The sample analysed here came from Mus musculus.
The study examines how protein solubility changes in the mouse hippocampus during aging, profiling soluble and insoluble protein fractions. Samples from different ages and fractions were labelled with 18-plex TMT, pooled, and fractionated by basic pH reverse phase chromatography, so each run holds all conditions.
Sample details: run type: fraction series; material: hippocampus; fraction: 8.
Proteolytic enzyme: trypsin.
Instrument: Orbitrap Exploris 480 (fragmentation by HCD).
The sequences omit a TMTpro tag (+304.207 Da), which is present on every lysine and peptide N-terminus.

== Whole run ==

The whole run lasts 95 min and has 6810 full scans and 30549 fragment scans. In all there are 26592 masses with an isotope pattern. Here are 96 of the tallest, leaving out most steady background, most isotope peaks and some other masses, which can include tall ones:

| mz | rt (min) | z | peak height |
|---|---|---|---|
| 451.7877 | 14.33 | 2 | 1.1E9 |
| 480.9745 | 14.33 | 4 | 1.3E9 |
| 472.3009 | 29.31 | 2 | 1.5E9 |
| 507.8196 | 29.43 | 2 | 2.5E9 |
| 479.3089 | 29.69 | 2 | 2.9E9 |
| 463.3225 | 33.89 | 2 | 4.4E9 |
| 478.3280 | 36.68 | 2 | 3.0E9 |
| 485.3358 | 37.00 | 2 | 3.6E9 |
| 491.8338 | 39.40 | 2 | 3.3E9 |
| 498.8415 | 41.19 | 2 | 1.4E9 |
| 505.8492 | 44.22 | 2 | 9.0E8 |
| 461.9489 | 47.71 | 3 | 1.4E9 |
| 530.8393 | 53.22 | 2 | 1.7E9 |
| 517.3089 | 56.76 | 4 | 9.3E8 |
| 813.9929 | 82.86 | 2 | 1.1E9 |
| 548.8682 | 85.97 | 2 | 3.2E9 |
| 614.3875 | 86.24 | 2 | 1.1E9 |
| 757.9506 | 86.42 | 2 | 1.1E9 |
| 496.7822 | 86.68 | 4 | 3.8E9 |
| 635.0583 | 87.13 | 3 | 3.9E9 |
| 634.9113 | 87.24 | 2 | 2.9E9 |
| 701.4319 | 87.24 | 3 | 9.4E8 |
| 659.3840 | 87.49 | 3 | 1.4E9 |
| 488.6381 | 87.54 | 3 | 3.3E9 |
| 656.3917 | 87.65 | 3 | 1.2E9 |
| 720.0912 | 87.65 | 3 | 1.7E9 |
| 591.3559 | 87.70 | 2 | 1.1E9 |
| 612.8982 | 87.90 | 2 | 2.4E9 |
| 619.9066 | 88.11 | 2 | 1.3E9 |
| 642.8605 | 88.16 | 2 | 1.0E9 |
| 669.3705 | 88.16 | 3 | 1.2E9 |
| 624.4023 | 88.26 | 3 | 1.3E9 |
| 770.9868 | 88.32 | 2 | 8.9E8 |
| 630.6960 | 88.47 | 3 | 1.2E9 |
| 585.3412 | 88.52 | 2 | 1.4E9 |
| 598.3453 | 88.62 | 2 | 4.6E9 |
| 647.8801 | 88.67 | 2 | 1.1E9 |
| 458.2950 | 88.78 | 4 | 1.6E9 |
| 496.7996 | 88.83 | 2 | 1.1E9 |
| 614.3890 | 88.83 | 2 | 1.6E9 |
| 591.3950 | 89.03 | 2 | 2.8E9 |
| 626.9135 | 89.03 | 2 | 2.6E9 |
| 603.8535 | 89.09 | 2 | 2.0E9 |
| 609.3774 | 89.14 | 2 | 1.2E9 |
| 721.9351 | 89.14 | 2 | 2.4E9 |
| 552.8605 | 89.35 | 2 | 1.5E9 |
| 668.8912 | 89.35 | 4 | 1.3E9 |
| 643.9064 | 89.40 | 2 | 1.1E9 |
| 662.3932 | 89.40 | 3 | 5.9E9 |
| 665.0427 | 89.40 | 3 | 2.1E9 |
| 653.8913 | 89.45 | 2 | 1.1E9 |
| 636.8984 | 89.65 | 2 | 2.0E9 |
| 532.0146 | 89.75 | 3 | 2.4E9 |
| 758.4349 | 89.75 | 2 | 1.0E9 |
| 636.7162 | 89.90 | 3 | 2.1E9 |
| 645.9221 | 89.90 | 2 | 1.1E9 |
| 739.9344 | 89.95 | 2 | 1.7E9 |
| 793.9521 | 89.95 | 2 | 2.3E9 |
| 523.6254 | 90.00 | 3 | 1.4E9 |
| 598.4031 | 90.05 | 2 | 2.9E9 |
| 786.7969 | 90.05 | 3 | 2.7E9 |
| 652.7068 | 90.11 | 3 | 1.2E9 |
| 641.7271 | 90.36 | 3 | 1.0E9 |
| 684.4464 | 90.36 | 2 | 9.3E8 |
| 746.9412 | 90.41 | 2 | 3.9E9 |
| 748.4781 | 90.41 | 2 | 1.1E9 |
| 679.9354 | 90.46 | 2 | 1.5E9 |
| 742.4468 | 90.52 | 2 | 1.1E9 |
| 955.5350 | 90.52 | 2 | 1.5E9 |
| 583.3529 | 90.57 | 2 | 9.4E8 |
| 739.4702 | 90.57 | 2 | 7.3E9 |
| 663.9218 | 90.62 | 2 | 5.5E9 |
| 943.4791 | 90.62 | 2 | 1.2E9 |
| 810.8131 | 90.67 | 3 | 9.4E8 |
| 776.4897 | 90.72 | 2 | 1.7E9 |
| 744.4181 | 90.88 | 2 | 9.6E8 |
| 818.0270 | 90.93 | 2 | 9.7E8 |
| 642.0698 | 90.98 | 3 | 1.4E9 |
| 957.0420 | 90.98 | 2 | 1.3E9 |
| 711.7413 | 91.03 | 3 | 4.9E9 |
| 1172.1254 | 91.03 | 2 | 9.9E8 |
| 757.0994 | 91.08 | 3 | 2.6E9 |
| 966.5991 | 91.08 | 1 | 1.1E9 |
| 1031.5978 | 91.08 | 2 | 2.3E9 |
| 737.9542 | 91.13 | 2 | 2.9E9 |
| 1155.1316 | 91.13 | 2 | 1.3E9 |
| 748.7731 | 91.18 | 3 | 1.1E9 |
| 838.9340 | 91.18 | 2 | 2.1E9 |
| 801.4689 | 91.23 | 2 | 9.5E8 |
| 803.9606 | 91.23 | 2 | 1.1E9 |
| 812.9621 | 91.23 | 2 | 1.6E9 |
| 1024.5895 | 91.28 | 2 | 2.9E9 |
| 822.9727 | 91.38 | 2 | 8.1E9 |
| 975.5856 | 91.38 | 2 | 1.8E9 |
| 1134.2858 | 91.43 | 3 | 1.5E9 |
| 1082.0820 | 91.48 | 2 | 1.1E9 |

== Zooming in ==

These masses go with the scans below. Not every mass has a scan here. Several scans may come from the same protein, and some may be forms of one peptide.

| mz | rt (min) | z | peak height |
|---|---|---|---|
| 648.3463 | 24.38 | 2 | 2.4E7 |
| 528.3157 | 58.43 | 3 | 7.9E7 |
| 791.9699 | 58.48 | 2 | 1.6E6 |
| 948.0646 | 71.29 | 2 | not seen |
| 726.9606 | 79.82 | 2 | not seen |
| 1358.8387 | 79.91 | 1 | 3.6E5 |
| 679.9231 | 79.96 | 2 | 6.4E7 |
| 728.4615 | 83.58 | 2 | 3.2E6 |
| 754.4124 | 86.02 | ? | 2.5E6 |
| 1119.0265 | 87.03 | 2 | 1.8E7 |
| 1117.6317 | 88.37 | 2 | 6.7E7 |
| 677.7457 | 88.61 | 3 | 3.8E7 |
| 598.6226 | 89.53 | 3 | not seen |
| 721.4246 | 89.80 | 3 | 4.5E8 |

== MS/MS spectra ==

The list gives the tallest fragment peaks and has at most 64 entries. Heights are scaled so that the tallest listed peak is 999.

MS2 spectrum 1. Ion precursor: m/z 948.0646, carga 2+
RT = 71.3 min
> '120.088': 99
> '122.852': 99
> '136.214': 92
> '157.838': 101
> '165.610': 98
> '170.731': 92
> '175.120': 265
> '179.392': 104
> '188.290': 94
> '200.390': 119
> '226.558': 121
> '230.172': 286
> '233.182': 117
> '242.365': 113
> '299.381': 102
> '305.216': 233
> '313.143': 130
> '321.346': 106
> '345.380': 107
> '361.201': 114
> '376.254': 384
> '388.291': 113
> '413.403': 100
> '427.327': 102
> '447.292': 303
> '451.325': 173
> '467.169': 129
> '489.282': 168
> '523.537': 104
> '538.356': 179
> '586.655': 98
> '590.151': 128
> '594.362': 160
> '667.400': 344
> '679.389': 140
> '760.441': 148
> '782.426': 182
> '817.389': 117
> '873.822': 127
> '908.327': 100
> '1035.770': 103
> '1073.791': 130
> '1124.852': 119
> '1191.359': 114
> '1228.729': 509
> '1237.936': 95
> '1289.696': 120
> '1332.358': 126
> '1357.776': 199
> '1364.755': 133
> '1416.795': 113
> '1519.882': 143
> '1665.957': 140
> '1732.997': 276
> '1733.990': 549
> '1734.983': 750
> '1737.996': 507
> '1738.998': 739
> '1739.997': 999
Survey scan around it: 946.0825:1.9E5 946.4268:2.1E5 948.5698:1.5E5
Best match: AAFSKDESK (confident, 99%)
From: Neural cell adhesion molecule 1 (Ncam1, A0A0A6YY91)
Labelled peaks:
> '120.088': 99 = unknown
> '122.852': 99 = unknown
> '136.214': 92 = unknown
> '157.838': 101 = unknown
> '165.610': 98 = unknown
> '170.731': 92 = unknown
> '175.120': 265 = unknown
> '179.392': 104 = unknown
> '188.290': 94 = unknown
> '200.390': 119 = unknown
> '226.558': 121 = unknown
> '230.172': 286 = unknown
> '233.182': 117 = unknown
> '242.365': 113 = unknown
> '299.381': 102 = unknown
> '305.216': 233 = intact tag
> '313.143': 130 = unknown
> '321.346': 106 = unknown
> '345.380': 107 = unknown
> '361.201': 114 = unknown
> '376.254': 384 = b_1
> '388.291': 113 = unknown
> '413.403': 100 = unknown
> '427.327': 102 = unknown
> '447.292': 303 = b_2
> '451.325': 173 = y_1
> '467.169': 129 = unknown
> '489.282': 168 = unknown
> '523.537': 104 = unknown
> '538.356': 179 = y_2
> '586.655': 98 = unknown
> '590.151': 128 = unknown
> '594.362': 160 = b_3
> '667.400': 344 = y_3
> '679.389': 140 = b_7²⁺
> '760.441': 148 = y_8²⁺
> '782.426': 182 = y_4
> '817.389': 117 = unknown
> '873.822': 127 = unknown
> '908.327': 100 = unknown
> '1035.770': 103 = unknown
> '1073.791': 130 = unknown
> '1124.852': 119 = unknown
> '1191.359': 114 = unknown
> '1228.729': 509 = b_6
> '1237.936': 95 = unknown
> '1289.696': 120 = unknown
> '1332.358': 126 = unknown
> '1357.776': 199 = b_7
> '1364.755': 133 = unknown
> '1416.795': 113 = unknown
> '1519.882': 143 = y_8
> '1665.957': 140 = unknown
> '1732.997': 276 = unknown
> '1733.990': 549 = unknown
> '1734.983': 750 = unknown
> '1737.996': 507 = unknown
> '1738.998': 739 = unknown
> '1739.997': 999 = unknown

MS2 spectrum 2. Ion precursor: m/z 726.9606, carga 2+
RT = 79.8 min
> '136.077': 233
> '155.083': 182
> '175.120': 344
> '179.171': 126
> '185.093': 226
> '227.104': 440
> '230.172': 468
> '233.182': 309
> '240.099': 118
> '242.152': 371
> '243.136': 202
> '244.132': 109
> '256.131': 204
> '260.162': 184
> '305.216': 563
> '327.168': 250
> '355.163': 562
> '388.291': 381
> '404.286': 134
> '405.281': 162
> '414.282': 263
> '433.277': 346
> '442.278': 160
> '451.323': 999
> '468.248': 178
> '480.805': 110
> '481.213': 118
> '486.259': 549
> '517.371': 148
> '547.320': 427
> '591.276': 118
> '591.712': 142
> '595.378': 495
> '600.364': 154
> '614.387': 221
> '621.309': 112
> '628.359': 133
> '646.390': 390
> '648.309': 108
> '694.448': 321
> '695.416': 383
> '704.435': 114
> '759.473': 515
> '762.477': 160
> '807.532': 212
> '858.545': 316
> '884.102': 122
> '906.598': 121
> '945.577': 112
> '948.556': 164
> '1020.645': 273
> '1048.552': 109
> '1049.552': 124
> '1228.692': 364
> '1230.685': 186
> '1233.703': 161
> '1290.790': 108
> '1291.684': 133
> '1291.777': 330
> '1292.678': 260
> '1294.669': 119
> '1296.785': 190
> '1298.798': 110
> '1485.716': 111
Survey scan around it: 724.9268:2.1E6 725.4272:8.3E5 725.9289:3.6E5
Best match: QNVLVSGK (confident, 99%)
From: Junctophilin-3 (Jph3, Q9ET77)
Labelled peaks:
> '136.077': 233 = unknown
> '155.083': 182 = unknown
> '175.120': 344 = unknown
> '179.171': 126 = unknown
> '185.093': 226 = unknown
> '227.104': 440 = unknown
> '230.172': 468 = unknown
> '233.182': 309 = unknown
> '240.099': 118 = unknown
> '242.152': 371 = unknown
> '243.136': 202 = unknown
> '244.132': 109 = internal VSG
> '256.131': 204 = unknown
> '260.162': 184 = unknown
> '305.216': 563 = intact tag
> '327.168': 250 = unknown
> '355.163': 562 = unknown
> '388.291': 381 = unknown
> '404.286': 134 = unknown
> '405.281': 162 = a_1
> '414.282': 263 = unknown
> '433.277': 346 = b_1
> '442.278': 160 = unknown
> '451.323': 999 = y_1
> '468.248': 178 = unknown
> '480.805': 110 = unknown
> '481.213': 118 = unknown
> '486.259': 549 = unknown
> '517.371': 148 = unknown
> '547.320': 427 = b_2
> '591.276': 118 = unknown
> '591.712': 142 = unknown
> '595.378': 495 = y_3
> '600.364': 154 = unknown
> '614.387': 221 = unknown
> '621.309': 112 = unknown
> '628.359': 133 = unknown
> '646.390': 390 = b_3
> '648.309': 108 = unknown
> '694.448': 321 = y_4
> '695.416': 383 = unknown
> '704.435': 114 = unknown
> '759.473': 515 = b_4
> '762.477': 160 = unknown
> '807.532': 212 = y_5
> '858.545': 316 = b_5
> '884.102': 122 = unknown
> '906.598': 121 = y_6
> '945.577': 112 = b_6
> '948.556': 164 = unknown
> '1020.645': 273 = y_7
> '1048.552': 109 = unknown
> '1049.552': 124 = unknown
> '1228.692': 364 = unknown
> '1230.685': 186 = unknown
> '1233.703': 161 = unknown
> '1290.790': 108 = unknown
> '1291.684': 133 = unknown
> '1291.777': 330 = unknown
> '1292.678': 260 = unknown
> '1294.669': 119 = unknown
> '1296.785': 190 = unknown
> '1298.798': 110 = unknown
> '1485.716': 111 = unknown

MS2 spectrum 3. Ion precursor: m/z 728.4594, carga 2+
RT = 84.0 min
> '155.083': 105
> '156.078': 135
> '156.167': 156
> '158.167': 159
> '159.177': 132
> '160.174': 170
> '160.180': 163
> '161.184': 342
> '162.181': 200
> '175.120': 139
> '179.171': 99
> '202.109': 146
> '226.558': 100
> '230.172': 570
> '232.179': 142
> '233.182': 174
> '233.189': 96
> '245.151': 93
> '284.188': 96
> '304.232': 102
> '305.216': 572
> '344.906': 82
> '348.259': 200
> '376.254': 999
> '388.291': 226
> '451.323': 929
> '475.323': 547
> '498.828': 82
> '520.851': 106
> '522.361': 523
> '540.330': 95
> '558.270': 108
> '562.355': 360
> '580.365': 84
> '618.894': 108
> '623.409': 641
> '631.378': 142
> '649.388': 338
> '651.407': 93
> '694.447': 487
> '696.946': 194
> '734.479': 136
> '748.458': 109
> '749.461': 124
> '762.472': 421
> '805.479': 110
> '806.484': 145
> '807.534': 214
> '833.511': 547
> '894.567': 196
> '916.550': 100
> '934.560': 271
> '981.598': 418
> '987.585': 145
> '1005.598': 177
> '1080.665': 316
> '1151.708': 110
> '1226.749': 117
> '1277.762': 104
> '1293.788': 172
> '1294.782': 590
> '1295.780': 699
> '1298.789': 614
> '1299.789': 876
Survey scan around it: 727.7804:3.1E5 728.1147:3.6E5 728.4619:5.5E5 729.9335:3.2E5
Best match: AVSSLATAK (confident, 99%)
From: Serine/threonine-protein kinase DCLK1 (Dclk1, Q9JLM8)
Labelled peaks:
> '155.083': 105 = unknown
> '156.078': 135 = unknown
> '156.167': 156 = unknown
> '158.167': 159 = unknown
> '159.177': 132 = unknown
> '160.174': 170 = unknown
> '160.180': 163 = unknown
> '161.184': 342 = unknown
> '162.181': 200 = unknown
> '175.120': 139 = unknown
> '179.171': 99 = unknown
> '202.109': 146 = unknown
> '226.558': 100 = unknown
> '230.172': 570 = unknown
> '232.179': 142 = unknown
> '233.182': 174 = unknown
> '233.189': 96 = unknown
> '245.151': 93 = unknown
> '284.188': 96 = unknown
> '304.232': 102 = unknown
> '305.216': 572 = intact tag
> '344.906': 82 = unknown
> '348.259': 200 = a_1
> '376.254': 999 = b_1
> '388.291': 226 = unknown
> '451.323': 929 = y_1
> '475.323': 547 = b_2
> '498.828': 82 = unknown
> '520.851': 106 = unknown
> '522.361': 523 = y_2
> '540.330': 95 = unknown
> '558.270': 108 = unknown
> '562.355': 360 = b_3
> '580.365': 84 = unknown
> '618.894': 108 = unknown
> '623.409': 641 = y_3
> '631.378': 142 = b_4-H2O
> '649.388': 338 = b_4
> '651.407': 93 = unknown
> '694.447': 487 = y_4
> '696.946': 194 = unknown
> '734.479': 136 = a_5
> '748.458': 109 = unknown
> '749.461': 124 = unknown
> '762.472': 421 = b_5
> '805.479': 110 = unknown
> '806.484': 145 = unknown
> '807.534': 214 = y_5
> '833.511': 547 = b_6
> '894.567': 196 = y_6
> '916.550': 100 = b_7-H2O
> '934.560': 271 = b_7
> '981.598': 418 = y_7
> '987.585': 145 = b_8-H2O
> '1005.598': 177 = b_8
> '1080.665': 316 = y_8
> '1151.708': 110 = unknown
> '1226.749': 117 = unknown
> '1277.762': 104 = unknown
> '1293.788': 172 = unknown
> '1294.782': 590 = unknown
> '1295.780': 699 = unknown
> '1298.789': 614 = unknown
> '1299.789': 876 = unknown

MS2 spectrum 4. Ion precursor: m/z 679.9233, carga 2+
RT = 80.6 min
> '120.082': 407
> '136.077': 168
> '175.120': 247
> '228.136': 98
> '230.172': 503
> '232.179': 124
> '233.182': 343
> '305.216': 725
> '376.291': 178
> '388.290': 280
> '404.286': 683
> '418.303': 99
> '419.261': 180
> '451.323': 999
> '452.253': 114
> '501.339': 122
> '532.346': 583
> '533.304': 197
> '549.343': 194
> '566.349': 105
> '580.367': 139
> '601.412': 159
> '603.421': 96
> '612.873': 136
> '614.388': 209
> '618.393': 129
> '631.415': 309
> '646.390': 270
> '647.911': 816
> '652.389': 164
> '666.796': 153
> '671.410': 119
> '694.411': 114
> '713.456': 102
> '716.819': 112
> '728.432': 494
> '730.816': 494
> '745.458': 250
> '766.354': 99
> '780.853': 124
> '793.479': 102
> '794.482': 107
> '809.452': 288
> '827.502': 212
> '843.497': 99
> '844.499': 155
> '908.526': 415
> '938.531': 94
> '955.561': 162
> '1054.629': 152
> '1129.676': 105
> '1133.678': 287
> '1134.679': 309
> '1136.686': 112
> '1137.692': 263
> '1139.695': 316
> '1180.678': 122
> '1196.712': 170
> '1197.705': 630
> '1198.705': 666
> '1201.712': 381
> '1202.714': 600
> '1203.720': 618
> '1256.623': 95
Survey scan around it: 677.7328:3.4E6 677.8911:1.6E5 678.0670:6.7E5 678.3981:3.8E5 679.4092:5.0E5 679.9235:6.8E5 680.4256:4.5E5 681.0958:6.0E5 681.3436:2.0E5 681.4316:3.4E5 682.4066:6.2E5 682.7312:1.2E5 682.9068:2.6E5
Best match: NGGLYVK (fairly confident, 85%)
From: Uncharacterized aarF domain-containing protein kinase 5 (Adck5, Q80V03)
Labelled peaks:
> '120.082': 407 = unknown
> '136.077': 168 = imm. Y
> '175.120': 247 = unknown
> '228.136': 98 = unknown
> '230.172': 503 = unknown
> '232.179': 124 = unknown
> '233.182': 343 = unknown
> '305.216': 725 = intact tag
> '376.291': 178 = unknown
> '388.290': 280 = unknown
> '404.286': 683 = unknown
> '418.303': 99 = unknown
> '419.261': 180 = b_1
> '451.323': 999 = y_1
> '452.253': 114 = unknown
> '501.339': 122 = unknown
> '532.346': 583 = unknown
> '533.304': 197 = b_3
> '549.343': 194 = unknown
> '566.349': 105 = unknown
> '580.367': 139 = unknown
> '601.412': 159 = unknown
> '603.421': 96 = unknown
> '612.873': 136 = unknown
> '614.388': 209 = unknown
> '618.393': 129 = a_4
> '631.415': 309 = unknown
> '646.390': 270 = b_4
> '647.911': 816 = unknown
> '652.389': 164 = unknown
> '666.796': 153 = unknown
> '671.410': 119 = precursor-NH3²⁺
> '694.411': 114 = unknown
> '713.456': 102 = y_3
> '716.819': 112 = unknown
> '728.432': 494 = unknown
> '730.816': 494 = unknown
> '745.458': 250 = unknown
> '766.354': 99 = unknown
> '780.853': 124 = unknown
> '793.479': 102 = unknown
> '794.482': 107 = unknown
> '809.452': 288 = b_5
> '827.502': 212 = unknown
> '843.497': 99 = unknown
> '844.499': 155 = unknown
> '908.526': 415 = b_6
> '938.531': 94 = unknown
> '955.561': 162 = unknown
> '1054.629': 152 = unknown
> '1129.676': 105 = unknown
> '1133.678': 287 = unknown
> '1134.679': 309 = unknown
> '1136.686': 112 = unknown
> '1137.692': 263 = unknown
> '1139.695': 316 = unknown
> '1180.678': 122 = unknown
> '1196.712': 170 = unknown
> '1197.705': 630 = unknown
> '1198.705': 666 = unknown
> '1201.712': 381 = unknown
> '1202.714': 600 = unknown
> '1203.720': 618 = unknown
> '1256.623': 95 = unknown

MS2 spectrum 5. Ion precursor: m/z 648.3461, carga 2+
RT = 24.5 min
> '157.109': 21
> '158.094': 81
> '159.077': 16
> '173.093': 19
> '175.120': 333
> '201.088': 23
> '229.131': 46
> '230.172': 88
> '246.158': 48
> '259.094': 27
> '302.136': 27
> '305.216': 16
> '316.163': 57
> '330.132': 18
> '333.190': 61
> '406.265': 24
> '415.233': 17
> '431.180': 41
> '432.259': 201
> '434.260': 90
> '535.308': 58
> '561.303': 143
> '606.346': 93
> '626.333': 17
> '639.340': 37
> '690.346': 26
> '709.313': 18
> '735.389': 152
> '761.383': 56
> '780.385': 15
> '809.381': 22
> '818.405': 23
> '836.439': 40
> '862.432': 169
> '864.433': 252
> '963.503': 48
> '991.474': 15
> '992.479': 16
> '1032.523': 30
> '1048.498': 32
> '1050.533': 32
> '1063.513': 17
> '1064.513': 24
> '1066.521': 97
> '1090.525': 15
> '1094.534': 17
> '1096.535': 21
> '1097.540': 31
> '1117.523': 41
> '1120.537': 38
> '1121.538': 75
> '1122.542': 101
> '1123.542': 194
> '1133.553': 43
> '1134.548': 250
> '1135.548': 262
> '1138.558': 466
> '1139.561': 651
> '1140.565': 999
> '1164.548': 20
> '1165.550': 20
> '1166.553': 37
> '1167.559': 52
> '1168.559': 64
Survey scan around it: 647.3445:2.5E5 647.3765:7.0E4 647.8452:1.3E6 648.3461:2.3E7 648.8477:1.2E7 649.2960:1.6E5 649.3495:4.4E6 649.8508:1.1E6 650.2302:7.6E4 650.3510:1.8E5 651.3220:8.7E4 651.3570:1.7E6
Best match: ETAEEVSAR (confident, 99%)
From: Microtubule-associated protein 2 (Map2, P20357)
Labelled peaks:
> '157.109': 21 = y_1-H2O
> '158.094': 81 = y_1-NH3
> '159.077': 16 = unknown
> '173.093': 19 = unknown
> '175.120': 333 = y_1
> '201.088': 23 = unknown
> '229.131': 46 = y_2-NH3
> '230.172': 88 = unknown
> '246.158': 48 = y_2
> '259.094': 27 = unknown
> '302.136': 27 = internal TAE
> '305.216': 16 = intact tag
> '316.163': 57 = y_3-NH3
> '330.132': 18 = internal AEE
> '333.190': 61 = y_3
> '406.265': 24 = a_1
> '415.233': 17 = y_4-NH3
> '431.180': 41 = internal TAEE
> '432.259': 201 = y_4
> '434.260': 90 = b_1
> '535.308': 58 = b_2
> '561.303': 143 = y_5
> '606.346': 93 = b_3
> '626.333': 17 = unknown
> '639.340': 37 = precursor-H2O²⁺
> '690.346': 26 = y_6
> '709.313': 18 = unknown
> '735.389': 152 = b_4
> '761.383': 56 = y_7
> '780.385': 15 = unknown
> '809.381': 22 = unknown
> '818.405': 23 = unknown
> '836.439': 40 = a_5
> '862.432': 169 = y_8
> '864.433': 252 = b_5
> '963.503': 48 = b_6
> '991.474': 15 = unknown
> '992.479': 16 = unknown
> '1032.523': 30 = b_7-H2O
> '1048.498': 32 = unknown
> '1050.533': 32 = b_7
> '1063.513': 17 = unknown
> '1064.513': 24 = unknown
> '1066.521': 97 = unknown
> '1090.525': 15 = unknown
> '1094.534': 17 = unknown
> '1096.535': 21 = unknown
> '1097.540': 31 = unknown
> '1117.523': 41 = unknown
> '1120.537': 38 = unknown
> '1121.538': 75 = unknown
> '1122.542': 101 = unknown
> '1123.542': 194 = unknown
> '1133.553': 43 = unknown
> '1134.548': 250 = unknown
> '1135.548': 262 = unknown
> '1138.558': 466 = unknown
> '1139.561': 651 = unknown
> '1140.565': 999 = unknown
> '1164.548': 20 = unknown
> '1165.550': 20 = unknown
> '1166.553': 37 = unknown
> '1167.559': 52 = unknown
> '1168.559': 64 = unknown

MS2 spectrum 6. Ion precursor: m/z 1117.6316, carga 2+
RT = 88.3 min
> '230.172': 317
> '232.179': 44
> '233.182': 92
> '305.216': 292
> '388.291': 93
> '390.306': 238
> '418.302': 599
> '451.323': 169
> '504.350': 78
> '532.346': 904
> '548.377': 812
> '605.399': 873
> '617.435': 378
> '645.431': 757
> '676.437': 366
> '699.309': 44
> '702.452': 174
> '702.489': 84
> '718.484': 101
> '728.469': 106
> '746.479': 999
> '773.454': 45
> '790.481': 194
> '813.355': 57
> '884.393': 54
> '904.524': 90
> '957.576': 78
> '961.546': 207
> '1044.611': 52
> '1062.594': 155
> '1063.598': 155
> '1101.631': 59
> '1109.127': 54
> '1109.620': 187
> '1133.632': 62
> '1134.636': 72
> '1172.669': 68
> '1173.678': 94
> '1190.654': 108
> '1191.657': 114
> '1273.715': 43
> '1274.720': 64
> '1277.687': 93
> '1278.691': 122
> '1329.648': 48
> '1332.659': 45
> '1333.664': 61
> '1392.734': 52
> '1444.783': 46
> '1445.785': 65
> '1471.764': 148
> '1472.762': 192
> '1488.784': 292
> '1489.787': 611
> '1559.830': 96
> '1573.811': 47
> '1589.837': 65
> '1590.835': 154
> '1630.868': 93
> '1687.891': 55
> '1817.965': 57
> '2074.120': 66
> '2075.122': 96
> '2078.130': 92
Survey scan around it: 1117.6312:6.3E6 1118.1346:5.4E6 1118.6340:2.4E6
Best match: LNITPNSGATGNNAGPK (confident, 99%)
From: Protein NDRG1 (Ndrg1, Q62433)
Labelled peaks:
> '230.172': 317 = unknown
> '232.179': 44 = unknown
> '233.182': 92 = unknown
> '305.216': 292 = intact tag
> '388.291': 93 = unknown
> '390.306': 238 = a_1
> '418.302': 599 = b_1
> '451.323': 169 = y_1
> '504.350': 78 = a_2
> '532.346': 904 = b_2
> '548.377': 812 = y_2
> '605.399': 873 = y_3
> '617.435': 378 = a_3
> '645.431': 757 = b_3
> '676.437': 366 = y_4
> '699.309': 44 = unknown
> '702.452': 174 = unknown
> '702.489': 84 = unknown
> '718.484': 101 = a_4
> '728.469': 106 = b_4-H2O
> '746.479': 999 = b_4
> '773.454': 45 = y_5-NH3
> '790.481': 194 = y_5
> '813.355': 57 = unknown
> '884.393': 54 = unknown
> '904.524': 90 = y_6
> '957.576': 78 = b_6
> '961.546': 207 = y_7
> '1044.611': 52 = b_7
> '1062.594': 155 = y_8
> '1063.598': 155 = y_8 13C
> '1101.631': 59 = b_8
> '1109.127': 54 = precursor-NH3²⁺
> '1109.620': 187 = unknown
> '1133.632': 62 = y_9
> '1134.636': 72 = y_9 13C
> '1172.669': 68 = b_9
> '1173.678': 94 = b_9 13C
> '1190.654': 108 = y_10
> '1191.657': 114 = y_10 13C
> '1273.715': 43 = b_10
> '1274.720': 64 = b_10 13C
> '1277.687': 93 = y_11
> '1278.691': 122 = y_11 13C
> '1329.648': 48 = unknown
> '1332.659': 45 = unknown
> '1333.664': 61 = unknown
> '1392.734': 52 = unknown
> '1444.783': 46 = b_12
> '1445.785': 65 = b_12 13C
> '1471.764': 148 = y_13-NH3
> '1472.762': 192 = y_13-NH3 13C
> '1488.784': 292 = y_13
> '1489.787': 611 = unknown
> '1559.830': 96 = unknown
> '1573.811': 47 = unknown
> '1589.837': 65 = y_14
> '1590.835': 154 = unknown
> '1630.868': 93 = unknown
> '1687.891': 55 = unknown
> '1817.965': 57 = unknown
> '2074.120': 66 = unknown
> '2075.122': 96 = unknown
> '2078.130': 92 = unknown

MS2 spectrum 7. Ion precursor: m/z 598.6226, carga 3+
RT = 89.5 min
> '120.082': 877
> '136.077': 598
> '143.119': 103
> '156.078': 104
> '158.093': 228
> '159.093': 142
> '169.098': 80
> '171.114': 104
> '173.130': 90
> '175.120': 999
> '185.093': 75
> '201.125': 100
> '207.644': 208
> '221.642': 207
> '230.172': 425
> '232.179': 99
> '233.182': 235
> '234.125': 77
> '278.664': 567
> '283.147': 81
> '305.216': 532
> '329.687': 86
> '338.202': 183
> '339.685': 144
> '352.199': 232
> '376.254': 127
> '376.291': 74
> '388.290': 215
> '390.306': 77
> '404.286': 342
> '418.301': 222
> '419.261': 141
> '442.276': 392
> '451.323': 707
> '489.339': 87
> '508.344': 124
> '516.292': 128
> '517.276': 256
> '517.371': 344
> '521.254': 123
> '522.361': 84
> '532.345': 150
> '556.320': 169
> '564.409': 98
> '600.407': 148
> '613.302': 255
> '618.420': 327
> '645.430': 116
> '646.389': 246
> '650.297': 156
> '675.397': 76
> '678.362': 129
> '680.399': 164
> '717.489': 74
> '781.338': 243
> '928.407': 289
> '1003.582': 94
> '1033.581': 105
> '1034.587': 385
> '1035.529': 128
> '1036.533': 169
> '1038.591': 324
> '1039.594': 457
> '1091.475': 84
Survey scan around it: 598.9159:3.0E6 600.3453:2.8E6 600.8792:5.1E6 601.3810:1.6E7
Best match: HNFYFMEMNTR (confident, 99%)
From: Methylcrotonoyl-CoA carboxylase subunit alpha, mitochondrial (Mccc1, Q99MR8)
Labelled peaks:
> '120.082': 877 = imm. F
> '136.077': 598 = imm. Y
> '143.119': 103 = unknown
> '156.078': 104 = unknown
> '158.093': 228 = y_1-NH3
> '159.093': 142 = unknown
> '169.098': 80 = unknown
> '171.114': 104 = unknown
> '173.130': 90 = unknown
> '175.120': 999 = y_1
> '185.093': 75 = unknown
> '201.125': 100 = unknown
> '207.644': 208 = unknown
> '221.642': 207 = b_1²⁺
> '230.172': 425 = unknown
> '232.179': 99 = unknown
> '233.182': 235 = unknown
> '234.125': 77 = unknown
> '278.664': 567 = b_2²⁺
> '283.147': 81 = unknown
> '305.216': 532 = intact tag
> '329.687': 86 = unknown
> '338.202': 183 = unknown
> '339.685': 144 = unknown
> '352.199': 232 = b_3²⁺
> '376.254': 127 = unknown
> '376.291': 74 = unknown
> '388.290': 215 = unknown
> '390.306': 77 = unknown
> '404.286': 342 = unknown
> '418.301': 222 = unknown
> '419.261': 141 = unknown
> '442.276': 392 = b_1
> '451.323': 707 = unknown
> '489.339': 87 = unknown
> '508.344': 124 = unknown
> '516.292': 128 = unknown
> '517.276': 256 = unknown
> '517.371': 344 = unknown
> '521.254': 123 = y_4
> '522.361': 84 = unknown
> '532.345': 150 = unknown
> '556.320': 169 = b_2
> '564.409': 98 = unknown
> '600.407': 148 = unknown
> '613.302': 255 = unknown
> '618.420': 327 = unknown
> '645.430': 116 = unknown
> '646.389': 246 = unknown
> '650.297': 156 = y_5
> '675.397': 76 = a_3
> '678.362': 129 = unknown
> '680.399': 164 = unknown
> '717.489': 74 = unknown
> '781.338': 243 = y_6
> '928.407': 289 = y_7
> '1003.582': 94 = unknown
> '1033.581': 105 = unknown
> '1034.587': 385 = unknown
> '1035.529': 128 = unknown
> '1036.533': 169 = unknown
> '1038.591': 324 = unknown
> '1039.594': 457 = unknown
> '1091.475': 84 = y_8

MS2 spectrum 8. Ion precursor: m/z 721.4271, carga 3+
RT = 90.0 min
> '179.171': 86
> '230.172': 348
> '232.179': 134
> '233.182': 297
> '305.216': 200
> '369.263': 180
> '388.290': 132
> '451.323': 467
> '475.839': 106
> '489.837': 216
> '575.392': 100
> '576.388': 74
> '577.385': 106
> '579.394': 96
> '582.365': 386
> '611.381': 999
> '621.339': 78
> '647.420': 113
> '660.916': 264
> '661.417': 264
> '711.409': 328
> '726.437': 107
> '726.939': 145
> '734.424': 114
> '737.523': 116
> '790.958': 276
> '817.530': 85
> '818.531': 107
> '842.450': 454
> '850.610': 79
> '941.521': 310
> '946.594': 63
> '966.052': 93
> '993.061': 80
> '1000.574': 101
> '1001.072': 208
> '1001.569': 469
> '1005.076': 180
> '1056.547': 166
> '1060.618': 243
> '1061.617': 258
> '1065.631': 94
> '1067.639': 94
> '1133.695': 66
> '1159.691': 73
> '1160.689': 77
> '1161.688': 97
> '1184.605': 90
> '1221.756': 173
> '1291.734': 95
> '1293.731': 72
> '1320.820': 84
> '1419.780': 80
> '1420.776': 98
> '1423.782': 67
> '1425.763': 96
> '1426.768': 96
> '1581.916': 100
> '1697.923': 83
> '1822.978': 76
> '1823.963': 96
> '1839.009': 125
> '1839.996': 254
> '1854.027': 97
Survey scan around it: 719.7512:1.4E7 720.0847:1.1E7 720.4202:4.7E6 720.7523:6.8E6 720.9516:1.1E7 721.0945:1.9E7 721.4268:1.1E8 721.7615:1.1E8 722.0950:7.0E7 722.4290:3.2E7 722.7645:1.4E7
Best match: KLQQDVMEMK (confident, 99%)
From: Kinesin-like protein KIF21A (Kif21a, Q9QXL2)
Labelled peaks:
> '179.171': 86 = unknown
> '230.172': 348 = unknown
> '232.179': 134 = unknown
> '233.182': 297 = unknown
> '305.216': 200 = intact tag
> '369.263': 180 = b_1²⁺
> '388.290': 132 = unknown
> '451.323': 467 = y_1
> '475.839': 106 = unknown
> '489.837': 216 = b_3²⁺
> '575.392': 100 = unknown
> '576.388': 74 = unknown
> '577.385': 106 = unknown
> '579.394': 96 = unknown
> '582.365': 386 = y_2
> '611.381': 999 = b_5²⁺
> '621.339': 78 = unknown
> '647.420': 113 = unknown
> '660.916': 264 = b_6²⁺
> '661.417': 264 = b_6²⁺ 13C
> '711.409': 328 = y_3
> '726.437': 107 = b_7²⁺
> '726.939': 145 = b_7²⁺ 13C
> '734.424': 114 = unknown
> '737.523': 116 = b_1
> '790.958': 276 = b_8²⁺
> '817.530': 85 = unknown
> '818.531': 107 = unknown
> '842.450': 454 = y_4
> '850.610': 79 = b_2
> '941.521': 310 = y_5
> '946.594': 63 = unknown
> '966.052': 93 = unknown
> '993.061': 80 = unknown
> '1000.574': 101 = unknown
> '1001.072': 208 = unknown
> '1001.569': 469 = unknown
> '1005.076': 180 = unknown
> '1056.547': 166 = y_6
> '1060.618': 243 = unknown
> '1061.617': 258 = unknown
> '1065.631': 94 = unknown
> '1067.639': 94 = unknown
> '1133.695': 66 = unknown
> '1159.691': 73 = unknown
> '1160.689': 77 = unknown
> '1161.688': 97 = unknown
> '1184.605': 90 = y_7
> '1221.756': 173 = b_5
> '1291.734': 95 = unknown
> '1293.731': 72 = unknown
> '1320.820': 84 = b_6
> '1419.780': 80 = unknown
> '1420.776': 98 = unknown
> '1423.782': 67 = unknown
> '1425.763': 96 = y_9
> '1426.768': 96 = y_9 13C
> '1581.916': 100 = unknown
> '1697.923': 83 = unknown
> '1822.978': 76 = unknown
> '1823.963': 96 = unknown
> '1839.009': 125 = unknown
> '1839.996': 254 = unknown
> '1854.027': 97 = unknown

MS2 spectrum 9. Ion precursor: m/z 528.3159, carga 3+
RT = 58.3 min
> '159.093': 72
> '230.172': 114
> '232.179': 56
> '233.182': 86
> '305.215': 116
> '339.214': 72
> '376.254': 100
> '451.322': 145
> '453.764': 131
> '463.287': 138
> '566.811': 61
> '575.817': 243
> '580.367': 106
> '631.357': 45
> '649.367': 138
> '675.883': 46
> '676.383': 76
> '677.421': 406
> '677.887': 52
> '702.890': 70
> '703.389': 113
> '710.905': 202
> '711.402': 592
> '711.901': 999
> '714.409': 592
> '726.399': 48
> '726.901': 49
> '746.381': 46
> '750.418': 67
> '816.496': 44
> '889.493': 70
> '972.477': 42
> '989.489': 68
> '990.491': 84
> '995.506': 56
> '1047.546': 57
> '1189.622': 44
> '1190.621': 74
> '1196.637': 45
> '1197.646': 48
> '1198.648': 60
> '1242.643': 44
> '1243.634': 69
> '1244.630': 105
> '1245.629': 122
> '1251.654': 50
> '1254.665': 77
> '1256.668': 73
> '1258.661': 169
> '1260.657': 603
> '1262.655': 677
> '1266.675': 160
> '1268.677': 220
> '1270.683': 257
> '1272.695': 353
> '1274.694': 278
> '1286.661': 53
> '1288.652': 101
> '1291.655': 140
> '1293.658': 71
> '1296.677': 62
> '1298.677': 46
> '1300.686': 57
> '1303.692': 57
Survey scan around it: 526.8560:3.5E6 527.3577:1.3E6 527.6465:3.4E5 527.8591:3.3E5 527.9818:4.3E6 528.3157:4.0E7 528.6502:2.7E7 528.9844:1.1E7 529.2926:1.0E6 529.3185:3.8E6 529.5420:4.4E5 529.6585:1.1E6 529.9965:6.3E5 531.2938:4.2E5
Best match: ASWTRPEK (confident, 99%)
From: Neural cell adhesion molecule 1 (Ncam1, A0A0A6YY91)
Labelled peaks:
> '159.093': 72 = imm. W
> '230.172': 114 = unknown
> '232.179': 56 = unknown
> '233.182': 86 = unknown
> '305.215': 116 = intact tag
> '339.214': 72 = y_3²⁺
> '376.254': 100 = b_1
> '451.322': 145 = y_1
> '453.764': 131 = b_5²⁺
> '463.287': 138 = b_2
> '566.811': 61 = b_7²⁺
> '575.817': 243 = unknown
> '580.367': 106 = y_2
> '631.357': 45 = b_3-H2O
> '649.367': 138 = b_3
> '675.883': 46 = unknown
> '676.383': 76 = unknown
> '677.421': 406 = y_3
> '677.887': 52 = unknown
> '702.890': 70 = unknown
> '703.389': 113 = unknown
> '710.905': 202 = unknown
> '711.402': 592 = unknown
> '711.901': 999 = unknown
> '714.409': 592 = unknown
> '726.399': 48 = unknown
> '726.901': 49 = unknown
> '746.381': 46 = unknown
> '750.418': 67 = b_4
> '816.496': 44 = y_4-NH3
> '889.493': 70 = b_5-NH3
> '972.477': 42 = unknown
> '989.489': 68 = unknown
> '990.491': 84 = unknown
> '995.506': 56 = unknown
> '1047.546': 57 = unknown
> '1189.622': 44 = unknown
> '1190.621': 74 = unknown
> '1196.637': 45 = unknown
> '1197.646': 48 = unknown
> '1198.648': 60 = unknown
> '1242.643': 44 = unknown
> '1243.634': 69 = unknown
> '1244.630': 105 = unknown
> '1245.629': 122 = unknown
> '1251.654': 50 = unknown
> '1254.665': 77 = unknown
> '1256.668': 73 = unknown
> '1258.661': 169 = unknown
> '1260.657': 603 = unknown
> '1262.655': 677 = unknown
> '1266.675': 160 = unknown
> '1268.677': 220 = unknown
> '1270.683': 257 = unknown
> '1272.695': 353 = unknown
> '1274.694': 278 = unknown
> '1286.661': 53 = unknown
> '1288.652': 101 = unknown
> '1291.655': 140 = unknown
> '1293.658': 71 = unknown
> '1296.677': 62 = unknown
> '1298.677': 46 = unknown
> '1300.686': 57 = unknown
> '1303.692': 57 = unknown

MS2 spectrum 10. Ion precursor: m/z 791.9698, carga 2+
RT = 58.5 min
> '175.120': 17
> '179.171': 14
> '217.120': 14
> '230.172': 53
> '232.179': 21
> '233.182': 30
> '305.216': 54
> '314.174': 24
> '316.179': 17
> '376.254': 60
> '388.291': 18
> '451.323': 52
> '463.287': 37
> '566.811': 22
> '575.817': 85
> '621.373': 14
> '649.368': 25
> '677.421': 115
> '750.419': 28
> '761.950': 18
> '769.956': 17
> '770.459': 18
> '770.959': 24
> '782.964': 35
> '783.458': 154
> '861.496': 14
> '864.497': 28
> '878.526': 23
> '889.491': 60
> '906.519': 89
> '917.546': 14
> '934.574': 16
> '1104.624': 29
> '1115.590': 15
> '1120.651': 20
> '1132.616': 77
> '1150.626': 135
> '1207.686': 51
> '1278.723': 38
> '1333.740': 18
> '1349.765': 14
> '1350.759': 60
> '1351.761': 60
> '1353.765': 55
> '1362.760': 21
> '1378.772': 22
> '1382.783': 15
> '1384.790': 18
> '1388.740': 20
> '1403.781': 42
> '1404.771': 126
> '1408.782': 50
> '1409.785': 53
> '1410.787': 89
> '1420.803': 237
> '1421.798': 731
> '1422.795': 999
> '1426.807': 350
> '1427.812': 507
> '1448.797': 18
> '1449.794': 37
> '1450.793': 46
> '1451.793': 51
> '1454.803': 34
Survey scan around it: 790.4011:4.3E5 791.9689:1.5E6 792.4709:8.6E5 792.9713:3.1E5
The same neutral mass as scan 9, at another charge and at about the same time. The peaks in common include that scan's b_1, b_2, b_3, b_4, b_7²⁺, y_1 and y_3.
Best match: ASWTRPEK (confident, 99%)
From: Neural cell adhesion molecule 1 (Ncam1, A0A0A6YY91)
Labelled peaks:
> '175.120': 17 = unknown
> '179.171': 14 = unknown
> '217.120': 14 = unknown
> '230.172': 53 = unknown
> '232.179': 21 = unknown
> '233.182': 30 = unknown
> '305.216': 54 = intact tag
> '314.174': 24 = unknown
> '316.179': 17 = unknown
> '376.254': 60 = b_1
> '388.291': 18 = unknown
> '451.323': 52 = y_1
> '463.287': 37 = b_2
> '566.811': 22 = b_7²⁺
> '575.817': 85 = unknown
> '621.373': 14 = a_3
> '649.368': 25 = b_3
> '677.421': 115 = y_3
> '750.419': 28 = b_4
> '761.950': 18 = unknown
> '769.956': 17 = unknown
> '770.459': 18 = unknown
> '770.959': 24 = unknown
> '782.964': 35 = precursor-H2O²⁺
> '783.458': 154 = precursor-NH3²⁺
> '861.496': 14 = unknown
> '864.497': 28 = unknown
> '878.526': 23 = a_5
> '889.491': 60 = b_5-NH3
> '906.519': 89 = b_5
> '917.546': 14 = y_5-NH3
> '934.574': 16 = y_5
> '1104.624': 29 = a_7
> '1115.590': 15 = b_7-NH3
> '1120.651': 20 = y_6
> '1132.616': 77 = b_7
> '1150.626': 135 = unknown
> '1207.686': 51 = y_7
> '1278.723': 38 = unknown
> '1333.740': 18 = unknown
> '1349.765': 14 = unknown
> '1350.759': 60 = unknown
> '1351.761': 60 = unknown
> '1353.765': 55 = unknown
> '1362.760': 21 = unknown
> '1378.772': 22 = unknown
> '1382.783': 15 = unknown
> '1384.790': 18 = unknown
> '1388.740': 20 = unknown
> '1403.781': 42 = unknown
> '1404.771': 126 = unknown
> '1408.782': 50 = unknown
> '1409.785': 53 = unknown
> '1410.787': 89 = unknown
> '1420.803': 237 = unknown
> '1421.798': 731 = unknown
> '1422.795': 999 = unknown
> '1426.807': 350 = unknown
> '1427.812': 507 = unknown
> '1448.797': 18 = unknown
> '1449.794': 37 = unknown
> '1450.793': 46 = unknown
> '1451.793': 51 = unknown
> '1454.803': 34 = unknown

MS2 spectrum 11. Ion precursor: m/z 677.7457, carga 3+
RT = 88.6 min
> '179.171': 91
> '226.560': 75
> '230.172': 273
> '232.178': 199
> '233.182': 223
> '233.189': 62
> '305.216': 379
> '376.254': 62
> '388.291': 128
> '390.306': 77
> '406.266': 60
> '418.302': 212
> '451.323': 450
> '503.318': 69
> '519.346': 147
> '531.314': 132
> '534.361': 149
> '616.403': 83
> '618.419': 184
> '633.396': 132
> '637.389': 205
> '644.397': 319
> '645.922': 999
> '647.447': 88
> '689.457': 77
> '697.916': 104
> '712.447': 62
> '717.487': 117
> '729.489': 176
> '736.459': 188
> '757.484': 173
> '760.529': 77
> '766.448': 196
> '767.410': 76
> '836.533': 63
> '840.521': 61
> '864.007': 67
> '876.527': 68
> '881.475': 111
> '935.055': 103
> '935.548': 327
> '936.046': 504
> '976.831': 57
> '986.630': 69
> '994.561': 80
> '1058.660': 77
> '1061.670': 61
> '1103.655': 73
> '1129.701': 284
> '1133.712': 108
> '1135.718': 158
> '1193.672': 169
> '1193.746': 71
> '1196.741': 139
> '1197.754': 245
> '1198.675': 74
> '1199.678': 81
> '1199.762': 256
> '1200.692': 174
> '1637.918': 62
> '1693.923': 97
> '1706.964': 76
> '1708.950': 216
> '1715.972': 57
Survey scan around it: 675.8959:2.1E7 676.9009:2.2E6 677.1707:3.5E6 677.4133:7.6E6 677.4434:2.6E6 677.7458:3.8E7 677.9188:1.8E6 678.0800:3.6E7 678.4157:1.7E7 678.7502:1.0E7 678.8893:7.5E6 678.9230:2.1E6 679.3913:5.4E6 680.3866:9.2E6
Best match: TKAQLDEWK (confident, 99%)
From: RNA-binding protein 25 (Rbm25, B2RY56)
Labelled peaks:
> '179.171': 91 = unknown
> '226.560': 75 = unknown
> '230.172': 273 = unknown
> '232.178': 199 = unknown
> '233.182': 223 = unknown
> '233.189': 62 = unknown
> '305.216': 379 = intact tag
> '376.254': 62 = unknown
> '388.291': 128 = unknown
> '390.306': 77 = unknown
> '406.266': 60 = b_1
> '418.302': 212 = unknown
> '451.323': 450 = y_1
> '503.318': 69 = unknown
> '519.346': 147 = unknown
> '531.314': 132 = unknown
> '534.361': 149 = unknown
> '616.403': 83 = unknown
> '618.419': 184 = unknown
> '633.396': 132 = b_6²⁺
> '637.389': 205 = unknown
> '644.397': 319 = unknown
> '645.922': 999 = unknown
> '647.447': 88 = unknown
> '689.457': 77 = unknown
> '697.916': 104 = b_7²⁺
> '712.447': 62 = unknown
> '717.487': 117 = unknown
> '729.489': 176 = unknown
> '736.459': 188 = unknown
> '757.484': 173 = unknown
> '760.529': 77 = unknown
> '766.448': 196 = y_3
> '767.410': 76 = unknown
> '836.533': 63 = unknown
> '840.521': 61 = unknown
> '864.007': 67 = unknown
> '876.527': 68 = unknown
> '881.475': 111 = y_4
> '935.055': 103 = unknown
> '935.548': 327 = unknown
> '936.046': 504 = unknown
> '976.831': 57 = unknown
> '986.630': 69 = unknown
> '994.561': 80 = y_5
> '1058.660': 77 = unknown
> '1061.670': 61 = unknown
> '1103.655': 73 = unknown
> '1129.701': 284 = unknown
> '1133.712': 108 = unknown
> '1135.718': 158 = unknown
> '1193.672': 169 = unknown
> '1193.746': 71 = unknown
> '1196.741': 139 = unknown
> '1197.754': 245 = unknown
> '1198.675': 74 = unknown
> '1199.678': 81 = unknown
> '1199.762': 256 = unknown
> '1200.692': 174 = unknown
> '1637.918': 62 = unknown
> '1693.923': 97 = unknown
> '1706.964': 76 = unknown
> '1708.950': 216 = unknown
> '1715.972': 57 = unknown

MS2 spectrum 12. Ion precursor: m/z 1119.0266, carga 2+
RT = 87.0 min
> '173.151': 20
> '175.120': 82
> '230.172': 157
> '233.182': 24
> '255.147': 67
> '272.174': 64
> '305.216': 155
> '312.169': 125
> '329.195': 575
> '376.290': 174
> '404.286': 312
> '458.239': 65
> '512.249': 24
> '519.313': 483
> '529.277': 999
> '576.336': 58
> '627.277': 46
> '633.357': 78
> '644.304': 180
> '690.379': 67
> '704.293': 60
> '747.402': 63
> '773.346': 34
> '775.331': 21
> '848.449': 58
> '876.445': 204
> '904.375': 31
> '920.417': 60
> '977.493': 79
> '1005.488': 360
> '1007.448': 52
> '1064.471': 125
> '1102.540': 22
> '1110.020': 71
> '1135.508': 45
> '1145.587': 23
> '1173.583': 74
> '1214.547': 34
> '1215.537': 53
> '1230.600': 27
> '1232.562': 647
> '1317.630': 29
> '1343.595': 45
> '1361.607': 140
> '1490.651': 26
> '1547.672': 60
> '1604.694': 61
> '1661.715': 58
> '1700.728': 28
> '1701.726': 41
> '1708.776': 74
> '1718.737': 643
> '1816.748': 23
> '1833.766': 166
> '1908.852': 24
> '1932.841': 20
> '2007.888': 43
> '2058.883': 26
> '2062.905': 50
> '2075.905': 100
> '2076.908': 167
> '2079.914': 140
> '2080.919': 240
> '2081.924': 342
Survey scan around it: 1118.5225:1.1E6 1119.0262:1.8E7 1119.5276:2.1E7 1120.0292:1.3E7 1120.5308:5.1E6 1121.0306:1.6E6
Best match: VDGGGGEEPAGSFEDAEGPR (confident, 99%)
From: Potassium/sodium hyperpolarization-activated cyclic nucleotide-gated channel 1 (Hcn1, O88704)
Labelled peaks:
> '173.151': 20 = unknown
> '175.120': 82 = y_1
> '230.172': 157 = unknown
> '233.182': 24 = unknown
> '255.147': 67 = y_2-NH3
> '272.174': 64 = y_2
> '305.216': 155 = intact tag
> '312.169': 125 = y_3-NH3
> '329.195': 575 = y_3
> '376.290': 174 = a_1
> '404.286': 312 = b_1
> '458.239': 65 = y_4
> '512.249': 24 = y_5-NH3
> '519.313': 483 = b_2
> '529.277': 999 = y_5
> '576.336': 58 = b_3
> '627.277': 46 = y_6-NH3
> '633.357': 78 = b_4
> '644.304': 180 = y_6
> '690.379': 67 = b_5
> '704.293': 60 = unknown
> '747.402': 63 = b_6
> '773.346': 34 = y_7
> '775.331': 21 = unknown
> '848.449': 58 = a_7
> '876.445': 204 = b_7
> '904.375': 31 = unknown
> '920.417': 60 = y_8
> '977.493': 79 = a_8
> '1005.488': 360 = b_8
> '1007.448': 52 = y_9
> '1064.471': 125 = y_10
> '1102.540': 22 = b_9
> '1110.020': 71 = precursor-H2O²⁺
> '1135.508': 45 = y_11
> '1145.587': 23 = a_10
> '1173.583': 74 = b_10
> '1214.547': 34 = y_12-H2O
> '1215.537': 53 = y_12-NH3
> '1230.600': 27 = b_11
> '1232.562': 647 = y_12
> '1317.630': 29 = b_12
> '1343.595': 45 = y_13-H2O
> '1361.607': 140 = y_13
> '1490.651': 26 = y_14
> '1547.672': 60 = y_15
> '1604.694': 61 = y_16
> '1661.715': 58 = y_17
> '1700.728': 28 = y_18-H2O
> '1701.726': 41 = y_18-H2O 13C
> '1708.776': 74 = b_15
> '1718.737': 643 = y_18
> '1816.748': 23 = y_19-NH3
> '1833.766': 166 = y_19
> '1908.852': 24 = b_17
> '1932.841': 20 = unknown
> '2007.888': 43 = unknown
> '2058.883': 26 = unknown
> '2062.905': 50 = unknown
> '2075.905': 100 = unknown
> '2076.908': 167 = unknown
> '2079.914': 140 = unknown
> '2080.919': 240 = unknown
> '2081.924': 342 = unknown

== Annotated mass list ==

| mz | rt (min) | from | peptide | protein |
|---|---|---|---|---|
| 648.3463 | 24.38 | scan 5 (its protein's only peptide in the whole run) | ETAEEVSAR | Map2 (rests on one peptide) |
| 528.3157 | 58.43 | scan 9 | ASWTRPEK | Ncam1 |
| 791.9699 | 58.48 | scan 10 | ASWTRPEK | Ncam1 |
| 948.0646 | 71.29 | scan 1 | AAFSKDESK | Ncam1 |
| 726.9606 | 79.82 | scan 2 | QNVLVSGK | Jph3 |
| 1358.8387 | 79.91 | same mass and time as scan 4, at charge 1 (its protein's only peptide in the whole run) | NGGLYVK | Adck5 (rests on one peptide) |
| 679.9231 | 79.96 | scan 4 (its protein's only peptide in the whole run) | NGGLYVK | Adck5 (rests on one peptide) |
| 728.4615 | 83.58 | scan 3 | AVSSLATAK | Dclk1 |
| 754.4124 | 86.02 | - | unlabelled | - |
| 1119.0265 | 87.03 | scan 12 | VDGGGGEEPAGSFEDAEGPR | Hcn1 |
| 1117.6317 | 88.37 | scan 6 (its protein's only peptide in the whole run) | LNITPNSGATGNNAGPK | Ndrg1 (rests on one peptide) |
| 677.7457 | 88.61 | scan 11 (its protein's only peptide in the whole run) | TKAQLDEWK | Rbm25 (rests on one peptide) |
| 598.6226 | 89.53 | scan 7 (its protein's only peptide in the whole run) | HNFYFMEMNTR | Mccc1 (rests on one peptide) |
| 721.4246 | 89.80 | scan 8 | KLQQDVMEMK | Kif21a |

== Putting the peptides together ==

- Scans 1, 9 and 10: 2 peptides of Neural cell adhesion molecule 1 (Ncam1, A0A0A6YY91). These scans cover residues 313-320 and 741-749 of its 1089 residues.